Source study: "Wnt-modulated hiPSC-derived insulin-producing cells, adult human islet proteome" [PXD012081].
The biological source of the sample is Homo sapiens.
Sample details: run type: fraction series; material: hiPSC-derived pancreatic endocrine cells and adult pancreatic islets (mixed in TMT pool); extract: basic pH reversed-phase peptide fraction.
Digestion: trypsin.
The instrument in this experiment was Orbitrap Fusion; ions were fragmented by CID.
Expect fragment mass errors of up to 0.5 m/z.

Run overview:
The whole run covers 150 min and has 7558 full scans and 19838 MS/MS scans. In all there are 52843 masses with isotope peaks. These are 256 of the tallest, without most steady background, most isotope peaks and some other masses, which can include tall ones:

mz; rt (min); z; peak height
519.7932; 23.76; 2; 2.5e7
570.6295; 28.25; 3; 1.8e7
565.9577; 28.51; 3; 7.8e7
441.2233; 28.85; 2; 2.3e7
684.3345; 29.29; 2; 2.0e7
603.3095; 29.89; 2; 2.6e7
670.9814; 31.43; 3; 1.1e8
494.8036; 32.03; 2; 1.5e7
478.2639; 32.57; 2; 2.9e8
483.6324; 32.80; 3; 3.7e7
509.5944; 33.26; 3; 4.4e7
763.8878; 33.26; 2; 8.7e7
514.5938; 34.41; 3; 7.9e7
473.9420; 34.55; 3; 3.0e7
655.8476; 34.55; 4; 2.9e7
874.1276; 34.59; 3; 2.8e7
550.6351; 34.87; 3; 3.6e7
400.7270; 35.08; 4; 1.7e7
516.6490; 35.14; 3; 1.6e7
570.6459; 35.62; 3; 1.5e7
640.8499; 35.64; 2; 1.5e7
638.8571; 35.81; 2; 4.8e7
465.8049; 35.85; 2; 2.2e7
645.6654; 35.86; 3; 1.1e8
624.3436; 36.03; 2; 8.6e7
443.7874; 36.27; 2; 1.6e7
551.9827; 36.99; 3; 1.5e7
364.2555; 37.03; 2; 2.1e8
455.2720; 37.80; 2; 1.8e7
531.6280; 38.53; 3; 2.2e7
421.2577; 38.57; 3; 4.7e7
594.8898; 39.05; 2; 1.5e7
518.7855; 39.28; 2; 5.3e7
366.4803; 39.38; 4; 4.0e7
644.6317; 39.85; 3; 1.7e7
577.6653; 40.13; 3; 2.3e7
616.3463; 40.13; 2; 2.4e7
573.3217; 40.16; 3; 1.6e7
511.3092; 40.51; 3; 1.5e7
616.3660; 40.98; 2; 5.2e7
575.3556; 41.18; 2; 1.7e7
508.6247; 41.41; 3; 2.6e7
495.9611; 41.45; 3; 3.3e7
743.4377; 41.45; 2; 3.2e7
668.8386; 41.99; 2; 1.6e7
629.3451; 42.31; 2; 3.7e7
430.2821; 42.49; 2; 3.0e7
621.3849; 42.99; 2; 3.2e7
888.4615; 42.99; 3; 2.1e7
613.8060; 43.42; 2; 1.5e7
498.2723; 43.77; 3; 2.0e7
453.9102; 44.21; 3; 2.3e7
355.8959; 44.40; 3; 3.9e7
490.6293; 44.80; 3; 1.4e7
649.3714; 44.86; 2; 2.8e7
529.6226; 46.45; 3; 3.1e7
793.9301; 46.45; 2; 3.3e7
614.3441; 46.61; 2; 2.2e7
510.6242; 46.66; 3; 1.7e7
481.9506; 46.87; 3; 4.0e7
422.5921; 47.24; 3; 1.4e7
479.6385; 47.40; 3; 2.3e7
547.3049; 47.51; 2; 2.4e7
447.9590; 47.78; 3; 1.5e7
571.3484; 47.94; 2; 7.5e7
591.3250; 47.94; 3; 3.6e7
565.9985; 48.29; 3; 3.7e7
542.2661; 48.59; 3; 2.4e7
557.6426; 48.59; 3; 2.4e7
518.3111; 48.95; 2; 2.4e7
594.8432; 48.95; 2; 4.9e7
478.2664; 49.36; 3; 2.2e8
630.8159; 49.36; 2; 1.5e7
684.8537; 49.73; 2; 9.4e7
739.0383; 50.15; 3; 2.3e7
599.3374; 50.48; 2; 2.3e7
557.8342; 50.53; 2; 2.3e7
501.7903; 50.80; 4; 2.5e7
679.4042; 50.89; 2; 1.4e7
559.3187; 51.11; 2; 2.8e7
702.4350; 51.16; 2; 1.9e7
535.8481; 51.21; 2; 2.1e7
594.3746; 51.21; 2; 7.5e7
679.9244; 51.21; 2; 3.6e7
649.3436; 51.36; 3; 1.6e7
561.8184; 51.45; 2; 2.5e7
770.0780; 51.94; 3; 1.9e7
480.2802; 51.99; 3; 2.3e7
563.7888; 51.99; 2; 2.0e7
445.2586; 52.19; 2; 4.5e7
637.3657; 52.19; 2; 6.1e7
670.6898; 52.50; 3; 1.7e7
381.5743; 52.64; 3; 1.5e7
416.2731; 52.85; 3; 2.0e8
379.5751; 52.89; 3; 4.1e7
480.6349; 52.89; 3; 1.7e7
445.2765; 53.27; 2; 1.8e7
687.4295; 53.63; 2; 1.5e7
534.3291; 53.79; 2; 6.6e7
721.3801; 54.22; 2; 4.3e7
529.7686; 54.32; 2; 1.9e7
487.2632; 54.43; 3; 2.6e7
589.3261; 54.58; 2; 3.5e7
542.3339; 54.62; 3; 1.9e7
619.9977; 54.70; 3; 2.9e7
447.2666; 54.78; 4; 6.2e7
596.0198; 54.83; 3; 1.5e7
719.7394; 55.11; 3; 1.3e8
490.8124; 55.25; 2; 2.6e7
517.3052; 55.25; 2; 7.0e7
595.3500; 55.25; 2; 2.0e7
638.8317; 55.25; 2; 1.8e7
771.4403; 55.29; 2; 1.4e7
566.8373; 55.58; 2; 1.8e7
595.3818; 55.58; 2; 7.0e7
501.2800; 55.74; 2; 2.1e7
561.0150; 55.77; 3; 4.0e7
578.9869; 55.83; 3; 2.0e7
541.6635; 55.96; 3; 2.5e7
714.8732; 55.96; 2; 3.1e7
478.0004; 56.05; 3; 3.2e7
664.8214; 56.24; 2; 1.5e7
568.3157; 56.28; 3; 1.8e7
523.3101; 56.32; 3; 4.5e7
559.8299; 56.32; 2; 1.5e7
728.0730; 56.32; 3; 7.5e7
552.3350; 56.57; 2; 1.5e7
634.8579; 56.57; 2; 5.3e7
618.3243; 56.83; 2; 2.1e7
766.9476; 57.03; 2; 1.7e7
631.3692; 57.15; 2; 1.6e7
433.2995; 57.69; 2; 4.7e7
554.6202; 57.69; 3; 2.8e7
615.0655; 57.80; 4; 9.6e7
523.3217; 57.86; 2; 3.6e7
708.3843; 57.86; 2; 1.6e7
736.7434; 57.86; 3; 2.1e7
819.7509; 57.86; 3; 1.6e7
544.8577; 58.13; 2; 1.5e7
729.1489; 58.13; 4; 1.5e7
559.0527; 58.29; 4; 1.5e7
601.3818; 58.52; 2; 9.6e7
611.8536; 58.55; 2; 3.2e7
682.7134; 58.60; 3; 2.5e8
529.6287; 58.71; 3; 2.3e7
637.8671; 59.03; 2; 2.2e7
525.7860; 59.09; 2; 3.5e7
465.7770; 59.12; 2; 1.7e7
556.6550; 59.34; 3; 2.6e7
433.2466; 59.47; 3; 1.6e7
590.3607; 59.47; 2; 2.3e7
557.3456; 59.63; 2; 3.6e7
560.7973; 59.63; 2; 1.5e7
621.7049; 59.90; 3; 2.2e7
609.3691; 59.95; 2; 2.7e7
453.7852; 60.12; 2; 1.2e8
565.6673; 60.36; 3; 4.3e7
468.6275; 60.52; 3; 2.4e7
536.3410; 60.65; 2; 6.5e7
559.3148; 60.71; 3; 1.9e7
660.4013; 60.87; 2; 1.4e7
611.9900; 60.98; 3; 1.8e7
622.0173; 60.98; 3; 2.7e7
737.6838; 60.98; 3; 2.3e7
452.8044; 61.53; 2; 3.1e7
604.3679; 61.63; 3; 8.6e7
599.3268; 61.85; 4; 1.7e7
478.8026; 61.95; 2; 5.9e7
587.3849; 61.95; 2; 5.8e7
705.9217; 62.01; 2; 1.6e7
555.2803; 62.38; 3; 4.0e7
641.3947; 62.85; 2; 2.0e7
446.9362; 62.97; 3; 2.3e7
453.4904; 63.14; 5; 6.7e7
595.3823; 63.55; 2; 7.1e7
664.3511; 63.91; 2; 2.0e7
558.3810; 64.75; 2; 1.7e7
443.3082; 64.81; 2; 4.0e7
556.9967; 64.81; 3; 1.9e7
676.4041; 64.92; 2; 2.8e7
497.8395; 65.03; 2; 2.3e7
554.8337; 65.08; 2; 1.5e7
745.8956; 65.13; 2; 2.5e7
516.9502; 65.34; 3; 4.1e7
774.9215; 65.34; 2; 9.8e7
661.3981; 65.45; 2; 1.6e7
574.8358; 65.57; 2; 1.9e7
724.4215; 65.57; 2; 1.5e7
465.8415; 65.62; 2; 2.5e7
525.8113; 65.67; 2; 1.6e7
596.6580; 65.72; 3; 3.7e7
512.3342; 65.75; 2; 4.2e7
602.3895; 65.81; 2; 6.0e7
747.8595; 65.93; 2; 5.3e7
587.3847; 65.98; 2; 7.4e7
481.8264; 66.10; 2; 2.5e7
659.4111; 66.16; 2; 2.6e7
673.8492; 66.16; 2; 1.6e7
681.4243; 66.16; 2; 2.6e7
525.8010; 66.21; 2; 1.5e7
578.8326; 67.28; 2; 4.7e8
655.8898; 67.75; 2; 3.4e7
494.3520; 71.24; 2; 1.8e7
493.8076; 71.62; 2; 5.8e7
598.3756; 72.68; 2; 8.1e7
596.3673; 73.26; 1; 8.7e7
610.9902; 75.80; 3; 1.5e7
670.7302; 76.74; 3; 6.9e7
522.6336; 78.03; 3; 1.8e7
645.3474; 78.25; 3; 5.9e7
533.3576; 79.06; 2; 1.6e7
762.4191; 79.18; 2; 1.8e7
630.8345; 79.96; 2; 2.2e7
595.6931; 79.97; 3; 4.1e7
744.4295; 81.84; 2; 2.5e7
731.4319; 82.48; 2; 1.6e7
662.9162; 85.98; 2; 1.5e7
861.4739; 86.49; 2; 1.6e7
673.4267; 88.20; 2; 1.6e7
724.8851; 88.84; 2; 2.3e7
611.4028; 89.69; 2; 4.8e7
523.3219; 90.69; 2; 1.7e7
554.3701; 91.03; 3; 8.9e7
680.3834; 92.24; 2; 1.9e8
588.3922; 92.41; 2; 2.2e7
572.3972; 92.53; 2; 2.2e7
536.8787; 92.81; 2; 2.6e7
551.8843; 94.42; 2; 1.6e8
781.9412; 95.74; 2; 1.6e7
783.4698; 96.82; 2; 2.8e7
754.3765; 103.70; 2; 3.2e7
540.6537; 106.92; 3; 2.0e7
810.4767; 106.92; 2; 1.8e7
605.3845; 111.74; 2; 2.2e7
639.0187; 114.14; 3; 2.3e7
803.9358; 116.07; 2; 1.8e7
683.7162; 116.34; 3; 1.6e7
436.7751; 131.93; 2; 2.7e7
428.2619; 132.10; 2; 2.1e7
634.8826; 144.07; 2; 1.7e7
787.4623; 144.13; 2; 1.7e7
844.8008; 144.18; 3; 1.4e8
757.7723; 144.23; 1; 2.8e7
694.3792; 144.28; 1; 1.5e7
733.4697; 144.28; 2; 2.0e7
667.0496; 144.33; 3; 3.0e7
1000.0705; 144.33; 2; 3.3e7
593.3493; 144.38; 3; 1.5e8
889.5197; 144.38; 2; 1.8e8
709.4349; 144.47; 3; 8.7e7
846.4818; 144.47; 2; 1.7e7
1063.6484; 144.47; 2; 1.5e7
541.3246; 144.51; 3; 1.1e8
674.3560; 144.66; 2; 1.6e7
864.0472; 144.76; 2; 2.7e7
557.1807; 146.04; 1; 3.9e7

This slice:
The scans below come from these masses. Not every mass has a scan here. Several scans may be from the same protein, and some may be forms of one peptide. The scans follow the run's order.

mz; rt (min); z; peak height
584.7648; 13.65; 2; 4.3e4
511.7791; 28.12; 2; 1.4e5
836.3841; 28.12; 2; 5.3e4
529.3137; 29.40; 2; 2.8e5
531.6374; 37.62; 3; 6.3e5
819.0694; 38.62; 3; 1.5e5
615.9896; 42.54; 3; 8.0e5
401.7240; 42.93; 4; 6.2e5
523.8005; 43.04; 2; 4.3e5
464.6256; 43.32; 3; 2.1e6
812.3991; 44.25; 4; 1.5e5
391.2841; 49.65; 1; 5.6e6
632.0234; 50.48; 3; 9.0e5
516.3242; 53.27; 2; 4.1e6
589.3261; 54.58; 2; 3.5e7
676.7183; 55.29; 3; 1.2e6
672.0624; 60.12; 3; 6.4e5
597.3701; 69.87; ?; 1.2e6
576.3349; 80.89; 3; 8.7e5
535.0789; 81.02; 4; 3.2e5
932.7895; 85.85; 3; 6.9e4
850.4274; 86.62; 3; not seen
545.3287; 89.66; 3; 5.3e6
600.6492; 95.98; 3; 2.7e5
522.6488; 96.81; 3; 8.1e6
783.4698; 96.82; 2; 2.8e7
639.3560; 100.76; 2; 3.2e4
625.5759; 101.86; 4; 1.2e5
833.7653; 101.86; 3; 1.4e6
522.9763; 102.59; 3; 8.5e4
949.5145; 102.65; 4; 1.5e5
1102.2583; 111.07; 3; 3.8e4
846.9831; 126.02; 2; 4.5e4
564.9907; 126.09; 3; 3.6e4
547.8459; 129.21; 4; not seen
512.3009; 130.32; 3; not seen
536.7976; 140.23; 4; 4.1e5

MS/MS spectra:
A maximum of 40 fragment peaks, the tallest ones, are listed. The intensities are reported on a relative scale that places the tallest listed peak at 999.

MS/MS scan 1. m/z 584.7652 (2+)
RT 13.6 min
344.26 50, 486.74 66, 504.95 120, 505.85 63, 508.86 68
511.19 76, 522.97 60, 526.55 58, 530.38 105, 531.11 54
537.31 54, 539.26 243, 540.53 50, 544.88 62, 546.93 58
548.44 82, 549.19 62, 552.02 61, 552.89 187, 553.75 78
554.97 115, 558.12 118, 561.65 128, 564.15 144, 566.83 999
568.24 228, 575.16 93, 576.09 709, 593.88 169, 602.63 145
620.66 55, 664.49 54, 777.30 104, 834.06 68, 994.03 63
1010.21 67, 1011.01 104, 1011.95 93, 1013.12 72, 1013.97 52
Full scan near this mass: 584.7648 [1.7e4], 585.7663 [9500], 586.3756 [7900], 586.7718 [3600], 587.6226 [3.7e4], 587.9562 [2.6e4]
Proposed sequence: [TMT6plex]-NC[Carbamidomethyl]C[Carbamidomethyl]IGC[Carbamidomethyl]R (confidence 98%)
Protein: DNA polymerase delta catalytic subunit (POLD1, P28340)
Annotation: 504.95 (y4+), 777.30 (b4+), 834.06 (b5+), 994.03 (b6+)

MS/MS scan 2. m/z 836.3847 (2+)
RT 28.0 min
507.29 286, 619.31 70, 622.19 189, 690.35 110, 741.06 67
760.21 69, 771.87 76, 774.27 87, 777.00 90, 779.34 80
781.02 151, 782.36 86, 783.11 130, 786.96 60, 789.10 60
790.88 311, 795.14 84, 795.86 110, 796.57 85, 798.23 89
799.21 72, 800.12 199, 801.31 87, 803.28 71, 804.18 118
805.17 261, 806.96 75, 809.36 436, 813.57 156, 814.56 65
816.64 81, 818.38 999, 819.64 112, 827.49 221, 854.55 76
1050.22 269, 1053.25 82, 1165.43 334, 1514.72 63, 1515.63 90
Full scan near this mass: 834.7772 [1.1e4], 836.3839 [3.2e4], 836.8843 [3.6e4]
Proposed sequence: [TMT6plex]-GNAFATGSDDATC[Carbamidomethyl]R (confidence 70%)
Protein: Guanine nucleotide-binding protein G(I)/G(S)/G(T) subunit beta-1 (GNB1, P62873), if the peptide is right
Annotation: 1165.43 (b10+), 507.29 (y4+), 827.49 (p-H2O++), 622.19 (y5+), 690.35 (b5+), 774.27 (b6-NH3+), 1053.25 (y10+), 619.31 (b4+)

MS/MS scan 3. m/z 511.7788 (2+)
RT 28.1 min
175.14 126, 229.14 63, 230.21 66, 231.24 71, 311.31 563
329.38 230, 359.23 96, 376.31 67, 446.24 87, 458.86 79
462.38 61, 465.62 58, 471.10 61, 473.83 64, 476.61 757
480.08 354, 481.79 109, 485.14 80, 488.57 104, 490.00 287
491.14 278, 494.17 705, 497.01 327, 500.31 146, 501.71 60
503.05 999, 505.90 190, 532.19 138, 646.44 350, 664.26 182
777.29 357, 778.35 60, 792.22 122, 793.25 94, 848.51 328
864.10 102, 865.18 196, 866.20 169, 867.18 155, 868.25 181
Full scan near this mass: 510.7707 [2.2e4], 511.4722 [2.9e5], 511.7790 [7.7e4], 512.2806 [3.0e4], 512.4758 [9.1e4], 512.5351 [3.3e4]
Proposed sequence: [TMT6plex]-ESSLMAR (confidence 99%)
Protein: Ral GTPase-activating protein subunit beta (RALGAPB, Q86X10)
Annotation: 503.05 (p-H2O++), 777.29 (b5+), 646.44 (b4+), 848.51 (b6+), 664.26 (y6+), 175.14 (y1+), 359.23 (b1+), 446.24 (b2+), 229.14 (y2-NH3+), 778.35 (b5+ isotope)

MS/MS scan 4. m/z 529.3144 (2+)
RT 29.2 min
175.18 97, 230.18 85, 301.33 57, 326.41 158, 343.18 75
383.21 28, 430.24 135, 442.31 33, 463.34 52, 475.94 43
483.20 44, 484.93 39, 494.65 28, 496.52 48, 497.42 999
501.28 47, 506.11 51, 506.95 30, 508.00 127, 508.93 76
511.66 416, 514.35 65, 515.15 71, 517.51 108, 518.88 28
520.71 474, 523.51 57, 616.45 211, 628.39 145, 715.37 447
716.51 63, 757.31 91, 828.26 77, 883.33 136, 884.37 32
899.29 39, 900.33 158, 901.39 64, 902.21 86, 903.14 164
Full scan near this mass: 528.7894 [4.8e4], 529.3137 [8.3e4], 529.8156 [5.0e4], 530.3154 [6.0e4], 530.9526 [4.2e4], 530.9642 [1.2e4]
Proposed sequence: [TMT6plex]-AESVVPAR (confidence 99%)
Protein: Diphosphomevalonate decarboxylase (MVD, P53602)
Annotation: 520.71 (p-H2O++), 715.37 (b5+), 616.45 (b4+), 628.39 (y6+), 883.33 (b7+), 430.24 (b2+), 517.51 (b3+), 175.18 (y1+), 757.31 (y7+), 343.18 (y3+), 716.51 (b5+ isotope), 301.33 (b1+), 442.31 (y4+), 884.37 (b7+ isotope)

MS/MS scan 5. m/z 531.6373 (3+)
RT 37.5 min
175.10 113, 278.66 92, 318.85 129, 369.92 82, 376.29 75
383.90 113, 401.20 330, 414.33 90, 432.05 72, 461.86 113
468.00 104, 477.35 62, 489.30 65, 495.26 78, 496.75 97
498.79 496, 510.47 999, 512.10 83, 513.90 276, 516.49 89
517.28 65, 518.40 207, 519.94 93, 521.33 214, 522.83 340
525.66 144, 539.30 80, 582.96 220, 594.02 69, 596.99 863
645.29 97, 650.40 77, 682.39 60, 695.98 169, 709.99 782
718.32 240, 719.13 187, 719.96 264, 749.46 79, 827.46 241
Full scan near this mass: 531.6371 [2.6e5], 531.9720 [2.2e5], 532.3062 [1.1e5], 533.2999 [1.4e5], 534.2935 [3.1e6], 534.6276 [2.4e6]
Proposed sequence: [TMT6plex]-VARPLPAEEPER (confidence 99%)
Protein: DNA (cytosine-5)-methyltransferase 1 (DNMT1, P26358)
Annotation: 510.47 (y9-H2O++), 596.99 (b9++), 709.99 (b11++), 401.20 (y3+), 827.46 (y7+), 525.66 (p-H2O+++), 461.86 (y8-H2O++), 383.90 (b5++), 175.10 (y1+), 468.00 (b7++), 645.29 (b10++), 278.66 (b3++), 414.33 (y7++), 539.30 (b3-NH3+), 749.46 (b5-NH3+)

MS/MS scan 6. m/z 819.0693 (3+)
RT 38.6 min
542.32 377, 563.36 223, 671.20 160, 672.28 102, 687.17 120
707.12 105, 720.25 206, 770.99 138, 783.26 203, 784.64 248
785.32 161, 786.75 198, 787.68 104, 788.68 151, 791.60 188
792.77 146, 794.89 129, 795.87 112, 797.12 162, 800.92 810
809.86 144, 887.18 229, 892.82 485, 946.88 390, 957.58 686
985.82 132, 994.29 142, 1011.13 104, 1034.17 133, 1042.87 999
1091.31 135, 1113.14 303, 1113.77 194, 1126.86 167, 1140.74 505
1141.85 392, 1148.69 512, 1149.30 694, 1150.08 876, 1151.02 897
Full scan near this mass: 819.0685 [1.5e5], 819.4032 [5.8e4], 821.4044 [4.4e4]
Proposed sequence: [TMT6plex]-GFEGSC[Carbamidomethyl]SQK[TMT6plex]ESEEGNPVR (confidence 99%)
Protein: 17S U2 SnRNP complex component HTATSF1 (HTATSF1, O43719)
Annotation: 1042.87 (b15++), 957.58 (b13++), 892.82 (b12++), 946.88 (y15++), 542.32 (y5+), 887.18 (y8+), 563.36 (b3+), 720.25 (b9++), 783.26 (y7-NH3+), 785.32 (b10++), 671.20 (y6+), 1091.31 (b16++), 1034.17 (b15-H2O++), 985.82 (b14++), 794.89 (y12++), 687.17 (y10++), 707.12 (b5+)

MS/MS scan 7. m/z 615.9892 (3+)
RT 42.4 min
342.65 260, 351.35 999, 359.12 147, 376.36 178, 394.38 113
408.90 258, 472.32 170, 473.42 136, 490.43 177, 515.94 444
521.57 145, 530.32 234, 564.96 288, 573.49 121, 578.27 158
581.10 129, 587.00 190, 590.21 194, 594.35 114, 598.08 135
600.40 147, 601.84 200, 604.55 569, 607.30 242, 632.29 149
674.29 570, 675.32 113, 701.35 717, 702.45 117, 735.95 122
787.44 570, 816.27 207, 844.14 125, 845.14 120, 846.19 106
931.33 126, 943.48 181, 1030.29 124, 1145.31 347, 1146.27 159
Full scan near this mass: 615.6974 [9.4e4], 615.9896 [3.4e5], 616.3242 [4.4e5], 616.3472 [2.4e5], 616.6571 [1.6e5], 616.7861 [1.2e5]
Proposed sequence: [TMT6plex]-C[Carbamidomethyl]NAVINEDPNNK[TMT6plex] (confidence 99%)
Protein: Kinesin-like protein KIF1A (KIF1A, Q12756)
Annotation: 351.35 (y4++), 701.35 (y4+), 674.29 (b4+), 787.44 (b5+), 604.55 (y3+), 515.94 (b7++), 1145.31 (b8+), 408.90 (y5++), 530.32 (y7++), 816.27 (y5+), 587.00 (y8++), 376.36 (y1+), 490.43 (y2+), 472.32 (y2-H2O+), 1146.27 (b8+ isotope), 735.95 (b11++), 573.49 (b8++), 702.45 (y4+ isotope), 675.32 (b4+ isotope)

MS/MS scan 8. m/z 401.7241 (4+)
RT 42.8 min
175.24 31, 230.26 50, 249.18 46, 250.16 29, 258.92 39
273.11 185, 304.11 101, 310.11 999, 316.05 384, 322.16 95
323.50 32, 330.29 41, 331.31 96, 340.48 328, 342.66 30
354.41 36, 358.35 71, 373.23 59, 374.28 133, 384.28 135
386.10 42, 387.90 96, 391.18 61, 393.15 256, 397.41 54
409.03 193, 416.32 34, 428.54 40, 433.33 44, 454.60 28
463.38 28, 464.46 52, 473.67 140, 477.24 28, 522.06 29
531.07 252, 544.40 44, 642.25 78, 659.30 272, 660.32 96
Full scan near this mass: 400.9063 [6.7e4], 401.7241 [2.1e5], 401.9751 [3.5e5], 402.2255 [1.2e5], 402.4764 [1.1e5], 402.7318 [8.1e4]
Proposed sequence: [TMT6plex]-WQDEHK[TMT6plex]FR (confidence 99%)
Protein: MOB kinase activator 3A (MOB3A, Q96BX8)
Annotation: 310.11 (y5-H2O+++), 316.05 (y5+++), 340.48 (y3++), 659.30 (b3+), 531.07 (y6++), 409.03 (y4++), 473.67 (y5++), 304.11 (y2-H2O+), 660.32 (b3+ isotope), 322.16 (y2+), 544.40 (b2+), 416.32 (b1+), 175.24 (y1+), 463.38 (b5++)

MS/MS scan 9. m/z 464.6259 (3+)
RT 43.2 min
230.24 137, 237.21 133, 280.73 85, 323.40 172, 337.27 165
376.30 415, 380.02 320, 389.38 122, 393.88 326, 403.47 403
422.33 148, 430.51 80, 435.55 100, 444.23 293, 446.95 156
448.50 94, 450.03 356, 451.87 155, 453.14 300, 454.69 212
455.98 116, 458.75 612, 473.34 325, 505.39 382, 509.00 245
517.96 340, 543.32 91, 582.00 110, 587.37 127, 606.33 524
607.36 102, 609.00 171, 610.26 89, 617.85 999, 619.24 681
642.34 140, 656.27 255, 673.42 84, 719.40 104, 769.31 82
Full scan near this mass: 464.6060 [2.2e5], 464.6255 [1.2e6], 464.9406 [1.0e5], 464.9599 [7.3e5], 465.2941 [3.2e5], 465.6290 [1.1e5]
Proposed sequence: [TMT6plex]-RSSLLTEK[TMT6plex] (confidence 99%)
Protein: E3 ubiquitin-protein ligase HUWE1 (HUWE1, Q7Z6Z7)
Annotation: 458.75 (p-H2O+++), 606.33 (y3+), 376.30 (y1+), 505.39 (y2+), 393.88 (b5++), 473.34 (b2+), 444.23 (b6++), 509.00 (b7++), 337.27 (b4++), 237.21 (b2++), 719.40 (y4+), 607.36 (y3+ isotope), 543.32 (b3-NH3+), 280.73 (b3++), 673.42 (b4+)

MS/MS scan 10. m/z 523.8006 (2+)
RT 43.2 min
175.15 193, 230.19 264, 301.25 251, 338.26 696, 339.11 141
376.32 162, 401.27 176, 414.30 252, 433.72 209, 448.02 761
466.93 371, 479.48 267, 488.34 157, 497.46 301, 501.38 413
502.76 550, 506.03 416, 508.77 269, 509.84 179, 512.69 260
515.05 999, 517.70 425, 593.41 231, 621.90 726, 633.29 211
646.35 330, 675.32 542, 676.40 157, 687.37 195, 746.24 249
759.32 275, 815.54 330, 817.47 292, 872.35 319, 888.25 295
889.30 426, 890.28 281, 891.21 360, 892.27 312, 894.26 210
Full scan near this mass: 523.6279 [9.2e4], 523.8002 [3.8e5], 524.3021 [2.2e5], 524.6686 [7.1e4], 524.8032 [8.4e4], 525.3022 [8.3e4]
Proposed sequence: [TMT6plex]-AISWQGR (confidence 99%)
Protein: Lysine-specific demethylase 5C (KDM5C, P41229)
Annotation: 515.05 (p-H2O++), 501.38 (b3+), 815.54 (b5+), 872.35 (b6+), 414.30 (b2+), 301.25 (b1+), 746.24 (y6+), 633.29 (y5+), 687.37 (b4+), 175.15 (y1+)

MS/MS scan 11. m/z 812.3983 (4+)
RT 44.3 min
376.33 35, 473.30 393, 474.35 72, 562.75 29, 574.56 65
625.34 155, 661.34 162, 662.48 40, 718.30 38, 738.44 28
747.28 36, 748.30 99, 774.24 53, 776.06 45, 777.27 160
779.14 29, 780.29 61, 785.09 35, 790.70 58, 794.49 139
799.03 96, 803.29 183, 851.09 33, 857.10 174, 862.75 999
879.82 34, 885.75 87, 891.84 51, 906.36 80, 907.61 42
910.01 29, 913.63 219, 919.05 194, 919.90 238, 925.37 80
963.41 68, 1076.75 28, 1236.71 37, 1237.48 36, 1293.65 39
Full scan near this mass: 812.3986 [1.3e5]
Proposed sequence: [TMT6plex]-SK[TMT6plex]S[Phospho]PADSGNDQDANGTSSSQLSTPK[TMT6plex] (confidence 55%) / [TMT6plex]-SK[TMT6plex]SPADS[Phospho]GNDQDANGTSSSQLSTPK[TMT6plex] (confidence 10%) / [TMT6plex]-S[Phospho]K[TMT6plex]SPADSGNDQDANGTSSSQLSTPK[TMT6plex] (confidence 10%)
Protein: Neuronal migration protein doublecortin (DCX, O43602), if the peptide is right
Annotation for the first candidate: 862.75 (b12-NH3++ or b21+++), 473.30 (y2+), 661.34 (y4+), 906.36 (b13++), 474.35 (y2+ isotope), 963.41 (b14++), 662.48 (y4+ isotope), 1293.65 (b21++), 718.30 (y12++), 376.33 (y1+), 562.75 (b6++)

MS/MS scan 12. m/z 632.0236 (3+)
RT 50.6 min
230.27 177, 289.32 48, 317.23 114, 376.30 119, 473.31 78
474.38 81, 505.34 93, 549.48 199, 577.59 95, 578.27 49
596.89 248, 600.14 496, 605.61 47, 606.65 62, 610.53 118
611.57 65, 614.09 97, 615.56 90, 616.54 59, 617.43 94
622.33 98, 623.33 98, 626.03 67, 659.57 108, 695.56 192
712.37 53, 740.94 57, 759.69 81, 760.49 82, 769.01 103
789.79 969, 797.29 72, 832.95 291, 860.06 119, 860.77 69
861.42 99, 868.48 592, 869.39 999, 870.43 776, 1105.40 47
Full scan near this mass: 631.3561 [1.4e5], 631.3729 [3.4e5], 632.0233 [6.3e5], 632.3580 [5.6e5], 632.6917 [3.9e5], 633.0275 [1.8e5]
Proposed sequence: [TMT6plex]-SPYYK[TMT6plex]YEEK[TMT6plex] (confidence 99%)
Protein: Sigma intracellular receptor 2 (TMEM97, Q5BJF2)
Annotation: 789.79 (y8++), 549.48 (b5++ or a3+), 695.56 (b7++), 376.30 (y1+), 317.23 (b1+), 659.57 (y6++), 622.33 (b6-NH3++ or b6-H2O++), 617.43 (y3-NH3+), 505.34 (y2+), 759.69 (b8++), 797.29 (y4+), 626.03 (p-H2O+++), 740.94 (y7++), 578.27 (y5++)

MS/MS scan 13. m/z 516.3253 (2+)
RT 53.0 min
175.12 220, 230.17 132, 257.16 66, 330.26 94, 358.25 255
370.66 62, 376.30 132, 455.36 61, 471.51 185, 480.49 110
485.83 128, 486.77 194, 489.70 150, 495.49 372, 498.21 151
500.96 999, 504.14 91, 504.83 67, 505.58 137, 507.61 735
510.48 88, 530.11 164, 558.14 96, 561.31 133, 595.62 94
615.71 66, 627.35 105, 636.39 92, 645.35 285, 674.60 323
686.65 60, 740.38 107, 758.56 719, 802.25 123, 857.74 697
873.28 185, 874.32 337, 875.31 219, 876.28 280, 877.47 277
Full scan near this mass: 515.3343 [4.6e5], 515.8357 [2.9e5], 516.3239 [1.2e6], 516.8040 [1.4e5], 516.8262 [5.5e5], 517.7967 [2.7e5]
Proposed sequence: [TMT6plex]-QLSSLVR (confidence 50%) / [TMT6plex]-QISSLVR (confidence 50%)
Protein: Rab GTPase-activating protein 1 (RABGAP1, Q9Y3P9) (or a close relative)
Annotation for the first candidate: 507.61 (p-H2O++), 758.56 (b5+), 857.74 (b6+), 674.60 (y6+), 645.35 (b4+), 358.25 (b1+), 175.12 (y1+), 471.51 (b2+), 561.31 (y5+), 740.38 (b5-H2O+), 627.35 (b4-H2O+), 330.26 (a1+), 257.16 (y2-NH3+)

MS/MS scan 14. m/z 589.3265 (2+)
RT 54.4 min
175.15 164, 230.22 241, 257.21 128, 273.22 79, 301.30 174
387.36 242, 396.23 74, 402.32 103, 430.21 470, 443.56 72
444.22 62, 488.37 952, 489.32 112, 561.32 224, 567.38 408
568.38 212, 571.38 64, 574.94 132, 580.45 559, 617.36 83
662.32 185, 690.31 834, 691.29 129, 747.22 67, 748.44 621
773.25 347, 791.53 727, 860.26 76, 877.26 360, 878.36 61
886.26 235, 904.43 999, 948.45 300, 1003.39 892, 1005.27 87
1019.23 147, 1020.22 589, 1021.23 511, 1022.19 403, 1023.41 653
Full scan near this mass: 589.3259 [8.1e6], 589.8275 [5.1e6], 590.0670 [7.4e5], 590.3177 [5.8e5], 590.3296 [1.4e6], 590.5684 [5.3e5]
Proposed sequence: [TMT6plex]-AEMETLVR (confidence 99%)
Protein: Dihydropyrimidinase-related protein 5 (DPYSL5, Q9BPU6)
Annotation: 904.43 (b6+), 488.37 (y4+), 1003.39 (b7+), 690.31 (b4+), 791.53 (b5+), 748.44 (y6+), 580.45 (p-H2O++), 430.21 (b2+), 877.26 (y7+), 387.36 (y3+), 561.32 (b3+), 662.32 (a4+), 301.30 (b1+), 175.15 (y1+), 691.29 (b4+ isotope), 257.21 (y2-NH3+), 489.32 (y4+ isotope), 402.32 (a2+), 617.36 (y5+), 273.22 (a1+), 860.26 (y7-NH3+), 878.36 (y7+ isotope)

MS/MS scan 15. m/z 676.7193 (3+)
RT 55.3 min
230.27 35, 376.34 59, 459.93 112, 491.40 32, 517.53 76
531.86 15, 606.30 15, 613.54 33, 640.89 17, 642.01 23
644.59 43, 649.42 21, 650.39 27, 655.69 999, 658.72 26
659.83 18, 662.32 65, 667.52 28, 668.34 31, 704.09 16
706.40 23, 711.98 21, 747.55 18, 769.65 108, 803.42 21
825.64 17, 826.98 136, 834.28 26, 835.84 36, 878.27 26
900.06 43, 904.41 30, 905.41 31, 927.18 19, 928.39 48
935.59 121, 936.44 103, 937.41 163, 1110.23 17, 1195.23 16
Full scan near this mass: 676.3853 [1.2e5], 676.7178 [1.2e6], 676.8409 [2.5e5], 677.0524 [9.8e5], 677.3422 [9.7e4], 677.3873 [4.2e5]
Proposed sequence: [TMT6plex]-MQQSVYVK[TMT6plex]DDK[TMT6plex] (confidence 90%)
Protein: Kinectin (KTN1, Q86UP2)
Annotation: 826.98 (b10++), 769.65 (b9++), 376.34 (y1+), 613.54 (y6++), 491.40 (y2+), 706.40 (y8++), 711.98 (b8++), 803.42 (b5+), 606.30 (y3+)

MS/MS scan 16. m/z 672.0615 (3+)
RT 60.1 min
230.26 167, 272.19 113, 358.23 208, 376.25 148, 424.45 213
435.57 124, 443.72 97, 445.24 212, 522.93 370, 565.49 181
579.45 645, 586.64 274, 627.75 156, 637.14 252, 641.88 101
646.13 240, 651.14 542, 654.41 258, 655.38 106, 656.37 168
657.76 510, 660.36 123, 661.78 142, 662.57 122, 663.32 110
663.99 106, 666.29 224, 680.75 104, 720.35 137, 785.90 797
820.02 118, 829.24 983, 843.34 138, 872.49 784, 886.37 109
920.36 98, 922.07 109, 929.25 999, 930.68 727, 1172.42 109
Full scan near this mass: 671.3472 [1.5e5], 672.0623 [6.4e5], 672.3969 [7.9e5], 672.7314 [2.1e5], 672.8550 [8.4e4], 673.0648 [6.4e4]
Proposed sequence: [TMT6plex]-QSPISTPTSPGSLRK[TMT6plex] (confidence 99%)
Protein: Neuronal migration protein doublecortin (DCX, O43602)
Annotation: 829.24 (y14++), 785.90 (y13++), 586.64 (y9++), 637.14 (y10++), 666.29 (p-H2O+++), 445.24 (b2+), 358.23 (b1+), 376.25 (y1+), 843.34 (b6+), 820.02 (b14++ or y14-H2O++), 886.37 (y6+), 680.75 (y11++), 641.88 (b11++), 443.72 (y6++)

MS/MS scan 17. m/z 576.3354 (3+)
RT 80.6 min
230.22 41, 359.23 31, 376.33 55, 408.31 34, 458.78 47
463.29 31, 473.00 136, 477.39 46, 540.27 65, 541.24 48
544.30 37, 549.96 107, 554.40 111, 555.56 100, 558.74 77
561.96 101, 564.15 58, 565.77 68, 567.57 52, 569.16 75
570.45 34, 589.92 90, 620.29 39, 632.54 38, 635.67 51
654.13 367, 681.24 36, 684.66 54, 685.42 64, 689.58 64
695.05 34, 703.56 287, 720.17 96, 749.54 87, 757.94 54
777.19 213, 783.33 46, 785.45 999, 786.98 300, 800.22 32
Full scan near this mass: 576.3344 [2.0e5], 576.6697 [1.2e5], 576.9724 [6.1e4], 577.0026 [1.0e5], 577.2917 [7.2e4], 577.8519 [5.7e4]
Proposed sequence: [TMT6plex]-EVK[TMT6plex]EYAQVFR (confidence 99%)
Protein: Catenin alpha-1 (CTNNA1, P35221) (or a close relative)
Annotation: 654.13 (b7++), 703.56 (b8++), 777.19 (b9++), 473.00 (b4++), 554.40 (b5++), 589.92 (b6++), 783.33 (y6+), 620.29 (y5+), 359.23 (b1+)

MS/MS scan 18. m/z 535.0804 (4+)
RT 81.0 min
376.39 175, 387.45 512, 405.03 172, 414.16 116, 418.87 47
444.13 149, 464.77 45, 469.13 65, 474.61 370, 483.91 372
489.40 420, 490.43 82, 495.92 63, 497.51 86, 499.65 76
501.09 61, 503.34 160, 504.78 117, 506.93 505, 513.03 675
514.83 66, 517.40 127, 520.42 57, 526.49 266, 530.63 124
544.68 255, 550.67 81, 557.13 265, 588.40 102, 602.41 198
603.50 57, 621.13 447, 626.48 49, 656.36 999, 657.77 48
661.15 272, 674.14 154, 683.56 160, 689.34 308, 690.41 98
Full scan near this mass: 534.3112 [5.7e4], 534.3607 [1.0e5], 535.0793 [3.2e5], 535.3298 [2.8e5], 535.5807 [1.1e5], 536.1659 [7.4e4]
Proposed sequence: [TMT6plex]-K[TMT6plex]ADLPEQAHSIIK[TMT6plex] (confidence 99%)
Protein: Apoptotic protease-activating factor 1 (APAF1, O14727)
Annotation: 656.36 (b8++), 513.03 (b10+++ or y7++), 387.45 (b3++), 621.13 (b7++), 489.40 (y2+), 483.91 (b9+++), 689.34 (y4+), 557.13 (b6++), 602.41 (y3+), 376.39 (y1+), 690.41 (y4+ isotope), 490.43 (y2+ isotope), 603.50 (y3+ isotope), 626.48 (y9++)

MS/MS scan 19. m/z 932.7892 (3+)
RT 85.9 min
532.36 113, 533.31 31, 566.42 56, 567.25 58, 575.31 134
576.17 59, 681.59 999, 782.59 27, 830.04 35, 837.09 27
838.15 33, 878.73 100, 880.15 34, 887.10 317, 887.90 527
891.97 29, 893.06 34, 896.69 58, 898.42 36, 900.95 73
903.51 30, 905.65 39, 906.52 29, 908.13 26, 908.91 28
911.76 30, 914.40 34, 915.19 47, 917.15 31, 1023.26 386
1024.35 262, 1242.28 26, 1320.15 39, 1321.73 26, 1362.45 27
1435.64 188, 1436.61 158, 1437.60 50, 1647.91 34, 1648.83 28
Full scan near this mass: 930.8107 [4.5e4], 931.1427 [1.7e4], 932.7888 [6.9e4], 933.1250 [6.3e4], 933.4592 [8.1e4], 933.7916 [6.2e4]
Proposed sequence: [TMT6plex]-SFSASQADPLSDPDQMNEDK[TMT6plex]R (confidence 90%)
Protein: Pro-glucagon (GCG, P01275)
Annotation: 681.59 (y9++), 887.90 (y13++), 1023.26 (b8+), 1024.35 (b8+ isotope), 1435.64 (b12+), 1436.61 (b12+ isotope), 575.31 (y7++), 532.36 (y2+), 878.73 (y13-H2O++ or y13-NH3++), 830.04 (y12-H2O++), 1647.91 (b14+), 1648.83 (b14+ isotope), 782.59 (y11++)

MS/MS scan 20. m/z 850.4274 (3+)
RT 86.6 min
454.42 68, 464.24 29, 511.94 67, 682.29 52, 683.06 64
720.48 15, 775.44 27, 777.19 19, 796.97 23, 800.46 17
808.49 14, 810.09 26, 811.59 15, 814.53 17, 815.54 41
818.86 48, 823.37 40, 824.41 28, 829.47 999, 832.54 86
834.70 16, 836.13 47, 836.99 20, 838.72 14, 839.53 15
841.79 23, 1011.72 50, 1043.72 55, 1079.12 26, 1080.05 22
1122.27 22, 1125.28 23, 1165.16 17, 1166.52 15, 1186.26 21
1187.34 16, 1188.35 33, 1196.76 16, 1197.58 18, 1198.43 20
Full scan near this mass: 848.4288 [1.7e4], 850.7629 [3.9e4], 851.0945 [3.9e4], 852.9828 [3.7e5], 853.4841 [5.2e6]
Proposed sequence: [TMT6plex]-AYPYM[Oxidation]EGEPEDDVYLK[TMT6plex]R (confidence 90%)
Protein: Large ribosomal subunit protein uL1m (MRPL1, Q9BYD6)
Annotation: 454.42 (y5++), 1043.72 (y15++), 682.29 (y9++), 1188.35 (b16++), 464.24 (b2+), 775.44 (y11++), 1125.28 (y16++)

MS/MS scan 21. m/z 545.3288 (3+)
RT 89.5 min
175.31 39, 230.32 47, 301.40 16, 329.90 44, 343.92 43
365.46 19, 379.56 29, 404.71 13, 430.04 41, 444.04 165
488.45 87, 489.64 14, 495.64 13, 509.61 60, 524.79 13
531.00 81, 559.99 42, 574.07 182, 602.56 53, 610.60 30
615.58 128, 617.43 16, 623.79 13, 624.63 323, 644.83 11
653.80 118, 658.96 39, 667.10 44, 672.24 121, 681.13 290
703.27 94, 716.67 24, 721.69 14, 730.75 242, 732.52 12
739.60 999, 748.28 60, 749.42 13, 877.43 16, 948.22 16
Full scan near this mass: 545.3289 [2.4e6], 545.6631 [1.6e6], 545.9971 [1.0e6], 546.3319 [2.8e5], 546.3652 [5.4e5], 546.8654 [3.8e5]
Against scan 14, the neutral mass is about 456.33 Da heavier. Recurring here: that scan's y1+, y4+ and y5+.
Proposed sequence: [TMT6plex]-VK[TMT6plex]AEMETLVR (confidence 99%)
Protein: Dihydropyrimidinase-related protein 5 (DPYSL5, Q9BPU6)
Annotation: 739.60 (b3-H2O+), 624.63 (b7++), 681.13 (b8++), 730.75 (b9++), 574.07 (b6++), 444.04 (b4++), 615.58 (b7-H2O++), 672.24 (b8-H2O++), 653.80 (y9++), 488.45 (y4+), 509.61 (b5++), 343.92 (b2++), 175.31 (y1+), 379.56 (b3++), 617.43 (y5+), 489.64 (y4+ isotope)

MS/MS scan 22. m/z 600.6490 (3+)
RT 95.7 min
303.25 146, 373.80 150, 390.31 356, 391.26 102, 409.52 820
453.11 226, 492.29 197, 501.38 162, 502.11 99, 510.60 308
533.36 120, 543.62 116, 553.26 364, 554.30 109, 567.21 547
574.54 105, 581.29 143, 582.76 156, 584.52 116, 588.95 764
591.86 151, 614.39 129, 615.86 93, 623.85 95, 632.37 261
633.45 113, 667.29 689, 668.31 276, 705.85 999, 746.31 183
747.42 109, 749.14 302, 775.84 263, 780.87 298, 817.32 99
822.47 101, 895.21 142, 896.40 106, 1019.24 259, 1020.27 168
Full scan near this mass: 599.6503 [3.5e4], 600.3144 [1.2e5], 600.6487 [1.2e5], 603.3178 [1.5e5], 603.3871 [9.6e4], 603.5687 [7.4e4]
Proposed sequence: [TMT6plex]-FVGVNASDINYSAGR as its M+1 isotope (confidence 99%)
Protein: Prostaglandin reductase 3 (PTGR3, Q8N4Q0)
Annotation: 705.85 (b11++), 409.52 (b6++), 667.29 (y6+), 567.21 (b9++), 553.26 (y5+), 390.31 (y4+), 510.60 (b8++), 749.14 (b12++), 668.31 (y6+ isotope), 632.37 (b4+), 453.11 (b7++), 746.31 (b5+), 501.38 (b8-H2O++), 303.25 (y3+), 895.21 (y8+), 614.39 (b4-H2O+), 533.36 (b3+), 584.52 (y11++), 633.45 (b4+ isotope), 747.42 (b5+ isotope), 554.30 (y5+ isotope), 391.26 (y4+ isotope), 817.32 (b6+), 623.85 (b10++)

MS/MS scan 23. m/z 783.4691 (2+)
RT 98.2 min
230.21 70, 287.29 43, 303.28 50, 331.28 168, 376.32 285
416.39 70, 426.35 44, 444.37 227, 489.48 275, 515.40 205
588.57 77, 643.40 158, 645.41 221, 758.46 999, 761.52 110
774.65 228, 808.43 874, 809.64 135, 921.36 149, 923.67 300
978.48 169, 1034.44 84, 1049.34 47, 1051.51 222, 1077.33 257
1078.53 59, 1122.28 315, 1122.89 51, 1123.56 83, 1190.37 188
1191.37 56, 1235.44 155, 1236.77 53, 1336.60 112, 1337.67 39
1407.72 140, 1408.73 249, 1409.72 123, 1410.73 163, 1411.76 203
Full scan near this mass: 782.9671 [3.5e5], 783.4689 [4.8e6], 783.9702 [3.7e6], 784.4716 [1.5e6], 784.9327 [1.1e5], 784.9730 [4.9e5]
Proposed sequence: [TMT6plex]-TIAQDYGVLK[TMT6plex] (confidence 99%)
Protein: Peroxiredoxin-1 (PRDX1, Q06830)
Annotation: 758.46 (b5+), 808.43 (y5+), 1122.28 (y8+), 923.67 (y6+), 376.32 (y1+), 489.48 (y2+), 1077.33 (b8+), 774.65 (p-H2O++), 444.37 (b2+), 1051.51 (y7+), 645.41 (y4+), 515.40 (b3+), 978.48 (b7+), 331.28 (b1+), 643.40 (b4+), 1235.44 (y9+), 921.36 (b6+), 1034.44 (y7-NH3+), 588.57 (y3+), 416.39 (a2+), 1078.53 (b8+ isotope), 303.28 (a1+), 426.35 (b2-H2O+)

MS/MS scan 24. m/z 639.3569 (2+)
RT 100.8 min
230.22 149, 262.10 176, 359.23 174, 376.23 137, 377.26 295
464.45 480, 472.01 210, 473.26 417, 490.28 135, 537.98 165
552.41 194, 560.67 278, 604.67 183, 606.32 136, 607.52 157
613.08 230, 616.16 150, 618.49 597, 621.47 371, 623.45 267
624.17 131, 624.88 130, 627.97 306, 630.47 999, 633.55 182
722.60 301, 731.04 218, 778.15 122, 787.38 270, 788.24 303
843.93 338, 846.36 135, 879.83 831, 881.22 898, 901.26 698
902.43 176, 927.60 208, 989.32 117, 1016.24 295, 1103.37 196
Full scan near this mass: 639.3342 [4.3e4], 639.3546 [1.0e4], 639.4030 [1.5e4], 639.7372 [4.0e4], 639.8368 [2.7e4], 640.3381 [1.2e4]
Proposed sequence: [TMT6plex]-FLQDLEQR (confidence 60%)
Protein: Rho guanine nucleotide exchange factor 19 (ARHGEF19, Q8IW93), if the peptide is right
Annotation: 630.47 (p-H2O++), 901.26 (y7+), 618.49 (b3+), 788.24 (y6+), 377.26 (b1+), 472.01 (b2-H2O+), 1103.37 (b7+), 902.43 (y7+ isotope), 490.28 (b2+), 846.36 (b5+)

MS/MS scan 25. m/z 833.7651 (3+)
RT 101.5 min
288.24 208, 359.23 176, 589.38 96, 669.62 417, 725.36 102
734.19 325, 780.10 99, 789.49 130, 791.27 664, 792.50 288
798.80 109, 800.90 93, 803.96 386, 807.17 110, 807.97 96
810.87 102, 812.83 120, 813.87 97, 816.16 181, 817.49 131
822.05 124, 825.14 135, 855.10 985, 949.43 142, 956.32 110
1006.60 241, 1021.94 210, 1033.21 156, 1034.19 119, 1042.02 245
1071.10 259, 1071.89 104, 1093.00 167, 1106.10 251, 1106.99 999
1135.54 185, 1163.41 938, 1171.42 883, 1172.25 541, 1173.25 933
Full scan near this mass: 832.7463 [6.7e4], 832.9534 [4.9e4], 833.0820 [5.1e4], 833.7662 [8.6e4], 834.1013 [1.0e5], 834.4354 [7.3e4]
Proposed sequence: [TMT6plex]-EVMSDLEESK[TMT6plex]YQNAELR (confidence 99%)
Protein: AMP deaminase 2 (AMPD2, Q01433)
Annotation: 1106.99 (b15++), 855.10 (y12++), 1163.41 (b16++), 791.27 (b5+), 669.62 (y9++), 803.96 (b10++), 734.19 (y10++), 1071.10 (y16++), 1042.02 (b14++), 1006.60 (b13++), 1021.94 (y15++), 288.24 (y2+), 359.23 (b1+), 949.43 (b12++), 789.49 (y11-H2O++), 956.32 (y14++), 798.80 (y11++), 589.38 (b3+)

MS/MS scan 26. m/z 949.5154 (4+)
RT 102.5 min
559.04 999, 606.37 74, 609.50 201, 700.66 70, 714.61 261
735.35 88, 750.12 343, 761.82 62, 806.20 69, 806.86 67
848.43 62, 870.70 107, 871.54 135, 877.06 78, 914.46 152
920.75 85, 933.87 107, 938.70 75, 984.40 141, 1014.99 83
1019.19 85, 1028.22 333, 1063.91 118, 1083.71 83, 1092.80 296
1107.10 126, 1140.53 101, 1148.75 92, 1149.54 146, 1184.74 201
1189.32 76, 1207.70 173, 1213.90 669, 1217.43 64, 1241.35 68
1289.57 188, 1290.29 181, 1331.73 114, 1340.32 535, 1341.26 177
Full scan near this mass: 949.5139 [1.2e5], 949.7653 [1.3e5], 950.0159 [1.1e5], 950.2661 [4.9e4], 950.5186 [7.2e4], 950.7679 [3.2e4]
Proposed sequence: [TMT6plex]-ENK[TMT6plex]GNDTPLALESTNTEK[TMT6plex]ETSLEETK[TMT6plex] (confidence 99%)
Protein: E3 ubiquitin-protein ligase HUWE1 (HUWE1, Q7Z6Z7)
Annotation: 559.04 (b6++), 1340.32 (y20++), 750.12 (b10++), 1028.22 (y14++), 1092.80 (y15++), 714.61 (b9++), 609.50 (b7++), 1184.74 (y17++), 1289.57 (y19++), 914.46 (b13++), 1149.54 (y16++), 984.40 (y13++ or b5-NH3+), 1107.10 (b24+++), 735.35 (y4+), 920.75 (b19+++), 1019.19 (y14-H2O++), 1083.71 (y15-H2O++), 877.06 (y11++), 606.37 (y3+), 1241.35 (y18++), 806.86 (b11++), 1217.43 (b7+), 848.43 (y5+), 761.82 (y9++)

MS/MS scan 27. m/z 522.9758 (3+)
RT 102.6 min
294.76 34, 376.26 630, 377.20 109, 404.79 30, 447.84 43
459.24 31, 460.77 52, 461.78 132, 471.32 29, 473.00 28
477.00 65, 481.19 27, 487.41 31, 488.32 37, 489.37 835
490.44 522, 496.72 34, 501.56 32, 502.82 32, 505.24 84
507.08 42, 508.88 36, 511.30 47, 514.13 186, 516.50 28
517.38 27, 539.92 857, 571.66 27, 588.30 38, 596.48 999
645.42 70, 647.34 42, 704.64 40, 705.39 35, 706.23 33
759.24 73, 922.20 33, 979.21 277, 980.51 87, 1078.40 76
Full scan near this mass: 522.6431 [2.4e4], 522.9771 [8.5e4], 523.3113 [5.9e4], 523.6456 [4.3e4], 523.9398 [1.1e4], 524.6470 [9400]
Compared with scan 23, this peptide measures about 0.98 Da heavier. Shared peaks include scan 23's y1+, y2+, y3+ and y4+.
Proposed sequence: [TMT6plex]-TIAQ[Deamidated]DYGVLK[TMT6plex] (confidence 70%)
Protein: Peroxiredoxin-1 (PRDX1, Q06830), if the peptide is right
Annotation: 596.48 (b9++), 539.92 (b8++), 489.37 (y2+), 376.26 (y1+), 979.21 (b7+), 461.78 (b6++), 377.20 (y1+ isotope), 1078.40 (b8+), 759.24 (b5+), 645.42 (y4+), 588.30 (y3+), 294.76 (y3++), 922.20 (b6+), 404.79 (y5++), 471.32 (y2-H2O+), 481.19 (b7-H2O++)

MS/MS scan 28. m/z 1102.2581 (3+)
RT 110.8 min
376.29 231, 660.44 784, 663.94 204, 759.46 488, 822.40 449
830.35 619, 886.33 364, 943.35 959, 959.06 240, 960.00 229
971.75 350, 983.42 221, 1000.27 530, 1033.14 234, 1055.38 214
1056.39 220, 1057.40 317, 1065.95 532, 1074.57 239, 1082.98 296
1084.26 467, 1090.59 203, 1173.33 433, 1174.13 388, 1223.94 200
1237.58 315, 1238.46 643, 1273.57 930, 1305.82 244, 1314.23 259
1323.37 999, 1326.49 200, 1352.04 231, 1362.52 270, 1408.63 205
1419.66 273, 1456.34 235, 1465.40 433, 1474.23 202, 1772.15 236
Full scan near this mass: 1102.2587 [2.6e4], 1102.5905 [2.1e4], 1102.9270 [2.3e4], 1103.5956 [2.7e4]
Proposed sequence: [TMT6plex]-QK[TMT6plex]PMNVGLSETQNGGMSQEAVGNIK[TMT6plex] (confidence 99%)
Protein: ATP-dependent RNA helicase DDX18 (DDX18, Q9NVP1)
Annotation: 1323.37 (b21++), 943.35 (b13++ or b4+), 1273.57 (b20++), 660.44 (y4+), 1238.46 (b19++), 830.35 (y6+), 1065.95 (b16++), 1000.27 (b15++), 759.46 (y5+), 822.40 (b11++), 1173.33 (b18++), 1465.40 (b24++), 886.33 (b12++), 971.75 (b14++), 1057.40 (b5+), 1419.66 (y12+), 1362.52 (y11+), 1314.23 (b21-H2O++), 1305.82 (y10+), 1456.34 (b24-H2O++), 376.29 (y1+), 1352.04 (b22++), 983.42 (y24+++), 1408.63 (b23++), 663.94 (b8++), 1474.23 (y24++), 1326.49 (b8+)

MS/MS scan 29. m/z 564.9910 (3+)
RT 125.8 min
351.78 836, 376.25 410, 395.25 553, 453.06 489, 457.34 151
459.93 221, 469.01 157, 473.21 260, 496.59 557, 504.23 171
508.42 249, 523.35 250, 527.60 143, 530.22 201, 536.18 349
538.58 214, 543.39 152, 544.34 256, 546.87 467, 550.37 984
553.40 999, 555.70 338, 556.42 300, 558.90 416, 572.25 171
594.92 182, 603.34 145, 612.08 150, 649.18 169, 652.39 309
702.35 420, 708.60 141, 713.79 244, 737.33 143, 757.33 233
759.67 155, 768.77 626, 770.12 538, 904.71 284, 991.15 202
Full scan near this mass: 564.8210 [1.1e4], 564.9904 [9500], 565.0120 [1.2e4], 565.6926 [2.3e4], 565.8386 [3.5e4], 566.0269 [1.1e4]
Proposed sequence: [TMT6plex]-ITAEIFSPNDK[TMT6plex] (confidence 90%)
Protein: Oxysterol-binding protein-related protein 9 (OSBPL9, Q96SU4)
Annotation: 351.78 (y4++), 496.59 (b7++), 395.25 (y5++), 453.06 (b6++), 702.35 (y4+), 558.90 (p-H2O+++), 376.25 (y1+), 473.21 (y2-H2O+), 757.33 (b5+), 459.93 (y6-H2O++), 469.01 (y6++)

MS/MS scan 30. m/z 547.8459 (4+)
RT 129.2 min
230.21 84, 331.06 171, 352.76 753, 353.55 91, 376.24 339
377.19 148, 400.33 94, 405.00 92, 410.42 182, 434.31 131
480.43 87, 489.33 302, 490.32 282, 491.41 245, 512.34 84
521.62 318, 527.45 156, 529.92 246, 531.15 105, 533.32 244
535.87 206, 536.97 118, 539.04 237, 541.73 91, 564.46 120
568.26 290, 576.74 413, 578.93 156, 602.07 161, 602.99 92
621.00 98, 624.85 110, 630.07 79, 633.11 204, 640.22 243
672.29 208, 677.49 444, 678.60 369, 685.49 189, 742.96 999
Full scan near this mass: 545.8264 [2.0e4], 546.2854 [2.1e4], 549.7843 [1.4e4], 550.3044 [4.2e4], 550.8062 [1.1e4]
Proposed sequence: [TMT6plex]-LK[TMT6plex]VIQSLEDTAK[TMT6plex]R (confidence 98%)
Protein: TBC1 domain family member 9B (TBC1D9B, Q66K14)
Annotation: 742.96 (b9++), 352.76 (y4++), 685.49 (b8++), 410.42 (y5++), 564.46 (b6++), 621.00 (b7++), 400.33 (b3++), 630.07 (y9-H2O++)

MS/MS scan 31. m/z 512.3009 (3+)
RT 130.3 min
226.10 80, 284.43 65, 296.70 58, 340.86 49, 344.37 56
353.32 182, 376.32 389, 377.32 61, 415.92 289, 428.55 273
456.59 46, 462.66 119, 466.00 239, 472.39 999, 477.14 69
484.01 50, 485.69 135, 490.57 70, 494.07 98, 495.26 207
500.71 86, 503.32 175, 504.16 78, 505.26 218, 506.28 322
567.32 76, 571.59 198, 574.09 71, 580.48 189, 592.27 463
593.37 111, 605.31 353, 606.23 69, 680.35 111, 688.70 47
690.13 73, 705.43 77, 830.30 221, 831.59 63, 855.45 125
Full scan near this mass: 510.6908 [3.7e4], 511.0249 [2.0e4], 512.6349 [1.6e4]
Proposed sequence: [TMT6plex]-DFLPQLSEK[TMT6plex] (confidence 99%)
Protein: TBC1 domain family member 9B (TBC1D9B, Q66K14)
Annotation: 472.39 (b6++), 592.27 (y3+), 376.32 (y1+), 605.31 (b3+), 506.28 (p-H2O+++), 415.92 (b5++), 466.00 (y6++), 830.30 (b5+), 505.26 (y2+), 580.48 (b8++), 353.32 (y4++), 593.37 (y3+ isotope), 705.43 (y4+), 606.23 (b3+ isotope), 377.32 (y1+ isotope), 296.70 (y3++)

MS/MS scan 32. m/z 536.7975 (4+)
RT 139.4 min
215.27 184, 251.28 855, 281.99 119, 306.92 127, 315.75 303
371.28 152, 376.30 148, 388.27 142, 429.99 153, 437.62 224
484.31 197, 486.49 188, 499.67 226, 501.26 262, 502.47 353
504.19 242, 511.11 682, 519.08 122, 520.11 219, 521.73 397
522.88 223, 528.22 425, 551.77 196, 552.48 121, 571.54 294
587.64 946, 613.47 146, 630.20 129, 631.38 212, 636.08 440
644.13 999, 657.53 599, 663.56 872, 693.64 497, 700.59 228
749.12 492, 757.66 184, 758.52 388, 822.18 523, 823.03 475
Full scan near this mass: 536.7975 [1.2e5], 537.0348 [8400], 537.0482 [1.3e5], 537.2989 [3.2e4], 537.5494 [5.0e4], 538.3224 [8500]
Proposed sequence: [TMT6plex]-RDFPEEVAIVEELGRR (confidence 99%)
Protein: Pro-glucagon (GCG, P01275)
Annotation: 644.13 (b9++), 587.64 (b8++), 251.28 (b2++ or y4++), 657.53 (b15+++), 822.18 (b12++ or y14++), 693.64 (b10++), 749.12 (y13++), 636.08 (y11++), 521.73 (y9++), 502.47 (b6++), 571.54 (y10++), 501.26 (y4+ or b2+), 700.59 (y12++), 631.38 (b3-NH3+), 484.31 (b2-NH3+ or y4-NH3+), 551.77 (b7++), 486.49 (y8++), 429.99 (y7++), 388.27 (y3+)

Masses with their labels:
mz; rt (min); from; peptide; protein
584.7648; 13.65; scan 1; [TMT6plex]-NC[Carbamidomethyl]C[Carbamidomethyl]IGC[Carbamidomethyl]R; POLD1
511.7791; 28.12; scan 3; [TMT6plex]-ESSLMAR; RALGAPB
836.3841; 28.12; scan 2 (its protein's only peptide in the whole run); [TMT6plex]-GNAFATGSDDATC[Carbamidomethyl]R (uncertain); GNB1, if the peptide is right (rests on one peptide)
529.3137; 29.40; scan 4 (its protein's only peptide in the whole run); [TMT6plex]-AESVVPAR; MVD (rests on one peptide)
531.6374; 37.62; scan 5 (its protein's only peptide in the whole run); [TMT6plex]-VARPLPAEEPER; DNMT1 (rests on one peptide)
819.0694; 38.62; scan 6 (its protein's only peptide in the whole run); [TMT6plex]-GFEGSC[Carbamidomethyl]SQK[TMT6plex]ESEEGNPVR; HTATSF1 (rests on one peptide)
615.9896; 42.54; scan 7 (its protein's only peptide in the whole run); [TMT6plex]-C[Carbamidomethyl]NAVINEDPNNK[TMT6plex]; KIF1A (rests on one peptide)
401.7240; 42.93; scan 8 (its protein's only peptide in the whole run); [TMT6plex]-WQDEHK[TMT6plex]FR; MOB3A (rests on one peptide)
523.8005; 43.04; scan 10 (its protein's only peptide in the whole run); [TMT6plex]-AISWQGR; KDM5C (rests on one peptide)
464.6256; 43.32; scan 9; [TMT6plex]-RSSLLTEK[TMT6plex]; HUWE1
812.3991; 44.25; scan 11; [TMT6plex]-SK[TMT6plex]S[Phospho]PADSGNDQDANGTSSSQLSTPK[TMT6plex] (uncertain); DCX, if the peptide is right
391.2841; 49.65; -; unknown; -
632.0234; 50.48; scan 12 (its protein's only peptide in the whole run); [TMT6plex]-SPYYK[TMT6plex]YEEK[TMT6plex]; TMEM97 (rests on one peptide)
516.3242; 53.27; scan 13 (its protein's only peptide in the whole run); [TMT6plex]-QLSSLVR (I or L uncertain); RABGAP1 (or a close relative) (rests on one peptide)
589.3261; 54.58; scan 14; [TMT6plex]-AEMETLVR; DPYSL5
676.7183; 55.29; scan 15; [TMT6plex]-MQQSVYVK[TMT6plex]DDK[TMT6plex]; KTN1
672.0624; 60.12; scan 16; [TMT6plex]-QSPISTPTSPGSLRK[TMT6plex]; DCX
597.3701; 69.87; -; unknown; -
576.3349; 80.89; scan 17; [TMT6plex]-EVK[TMT6plex]EYAQVFR; CTNNA1 (or a close relative)
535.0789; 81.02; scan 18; [TMT6plex]-K[TMT6plex]ADLPEQAHSIIK[TMT6plex]; APAF1
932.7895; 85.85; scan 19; [TMT6plex]-SFSASQADPLSDPDQMNEDK[TMT6plex]R; GCG
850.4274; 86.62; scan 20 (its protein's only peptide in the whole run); [TMT6plex]-AYPYM[Oxidation]EGEPEDDVYLK[TMT6plex]R; MRPL1 (rests on one peptide)
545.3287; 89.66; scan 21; [TMT6plex]-VK[TMT6plex]AEMETLVR; DPYSL5
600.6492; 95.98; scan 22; [TMT6plex]-FVGVNASDINYSAGR as its M+1 isotope; PTGR3
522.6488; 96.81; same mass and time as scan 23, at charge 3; [TMT6plex]-TIAQDYGVLK[TMT6plex]; PRDX1
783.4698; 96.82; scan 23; [TMT6plex]-TIAQDYGVLK[TMT6plex]; PRDX1
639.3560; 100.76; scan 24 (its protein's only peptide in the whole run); [TMT6plex]-FLQDLEQR (uncertain); ARHGEF19, if the peptide is right (rests on one peptide)
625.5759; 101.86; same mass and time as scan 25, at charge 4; [TMT6plex]-EVMSDLEESK[TMT6plex]YQNAELR; AMPD2
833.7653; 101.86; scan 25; [TMT6plex]-EVMSDLEESK[TMT6plex]YQNAELR; AMPD2
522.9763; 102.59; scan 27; [TMT6plex]-TIAQ[Deamidated]DYGVLK[TMT6plex] (uncertain); PRDX1, if the peptide is right
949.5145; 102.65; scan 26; [TMT6plex]-ENK[TMT6plex]GNDTPLALESTNTEK[TMT6plex]ETSLEETK[TMT6plex]; HUWE1
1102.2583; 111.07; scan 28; [TMT6plex]-QK[TMT6plex]PMNVGLSETQNGGMSQEAVGNIK[TMT6plex]; DDX18
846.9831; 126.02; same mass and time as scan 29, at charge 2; [TMT6plex]-ITAEIFSPNDK[TMT6plex]; OSBPL9
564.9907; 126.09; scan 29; [TMT6plex]-ITAEIFSPNDK[TMT6plex]; OSBPL9
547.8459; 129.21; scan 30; [TMT6plex]-LK[TMT6plex]VIQSLEDTAK[TMT6plex]R; TBC1D9B
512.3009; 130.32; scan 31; [TMT6plex]-DFLPQLSEK[TMT6plex]; TBC1D9B
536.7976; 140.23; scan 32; [TMT6plex]-RDFPEEVAIVEELGRR; GCG

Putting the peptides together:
- Scans 9 and 26: 2 peptides of E3 ubiquitin-protein ligase HUWE1 (HUWE1, Q7Z6Z7). These scans cover residues 1716-1741 and 3445-3452 of its 4374 residues.
- Scans 14 and 21: 2 peptides of Dihydropyrimidinase-related protein 5 (DPYSL5, Q9BPU6). These scans cover residues 141-150 of its 564 residues.
- Scans 19 and 32: 2 peptides of Pro-glucagon (GCG, P01275). These scans cover residues 32-52 and 130-145 of its 180 residues.
- Scans 30 and 31: 2 peptides of TBC1 domain family member 9B (TBC1D9B, Q66K14). These scans cover residues 648-656 and 791-803 of its 1250 residues.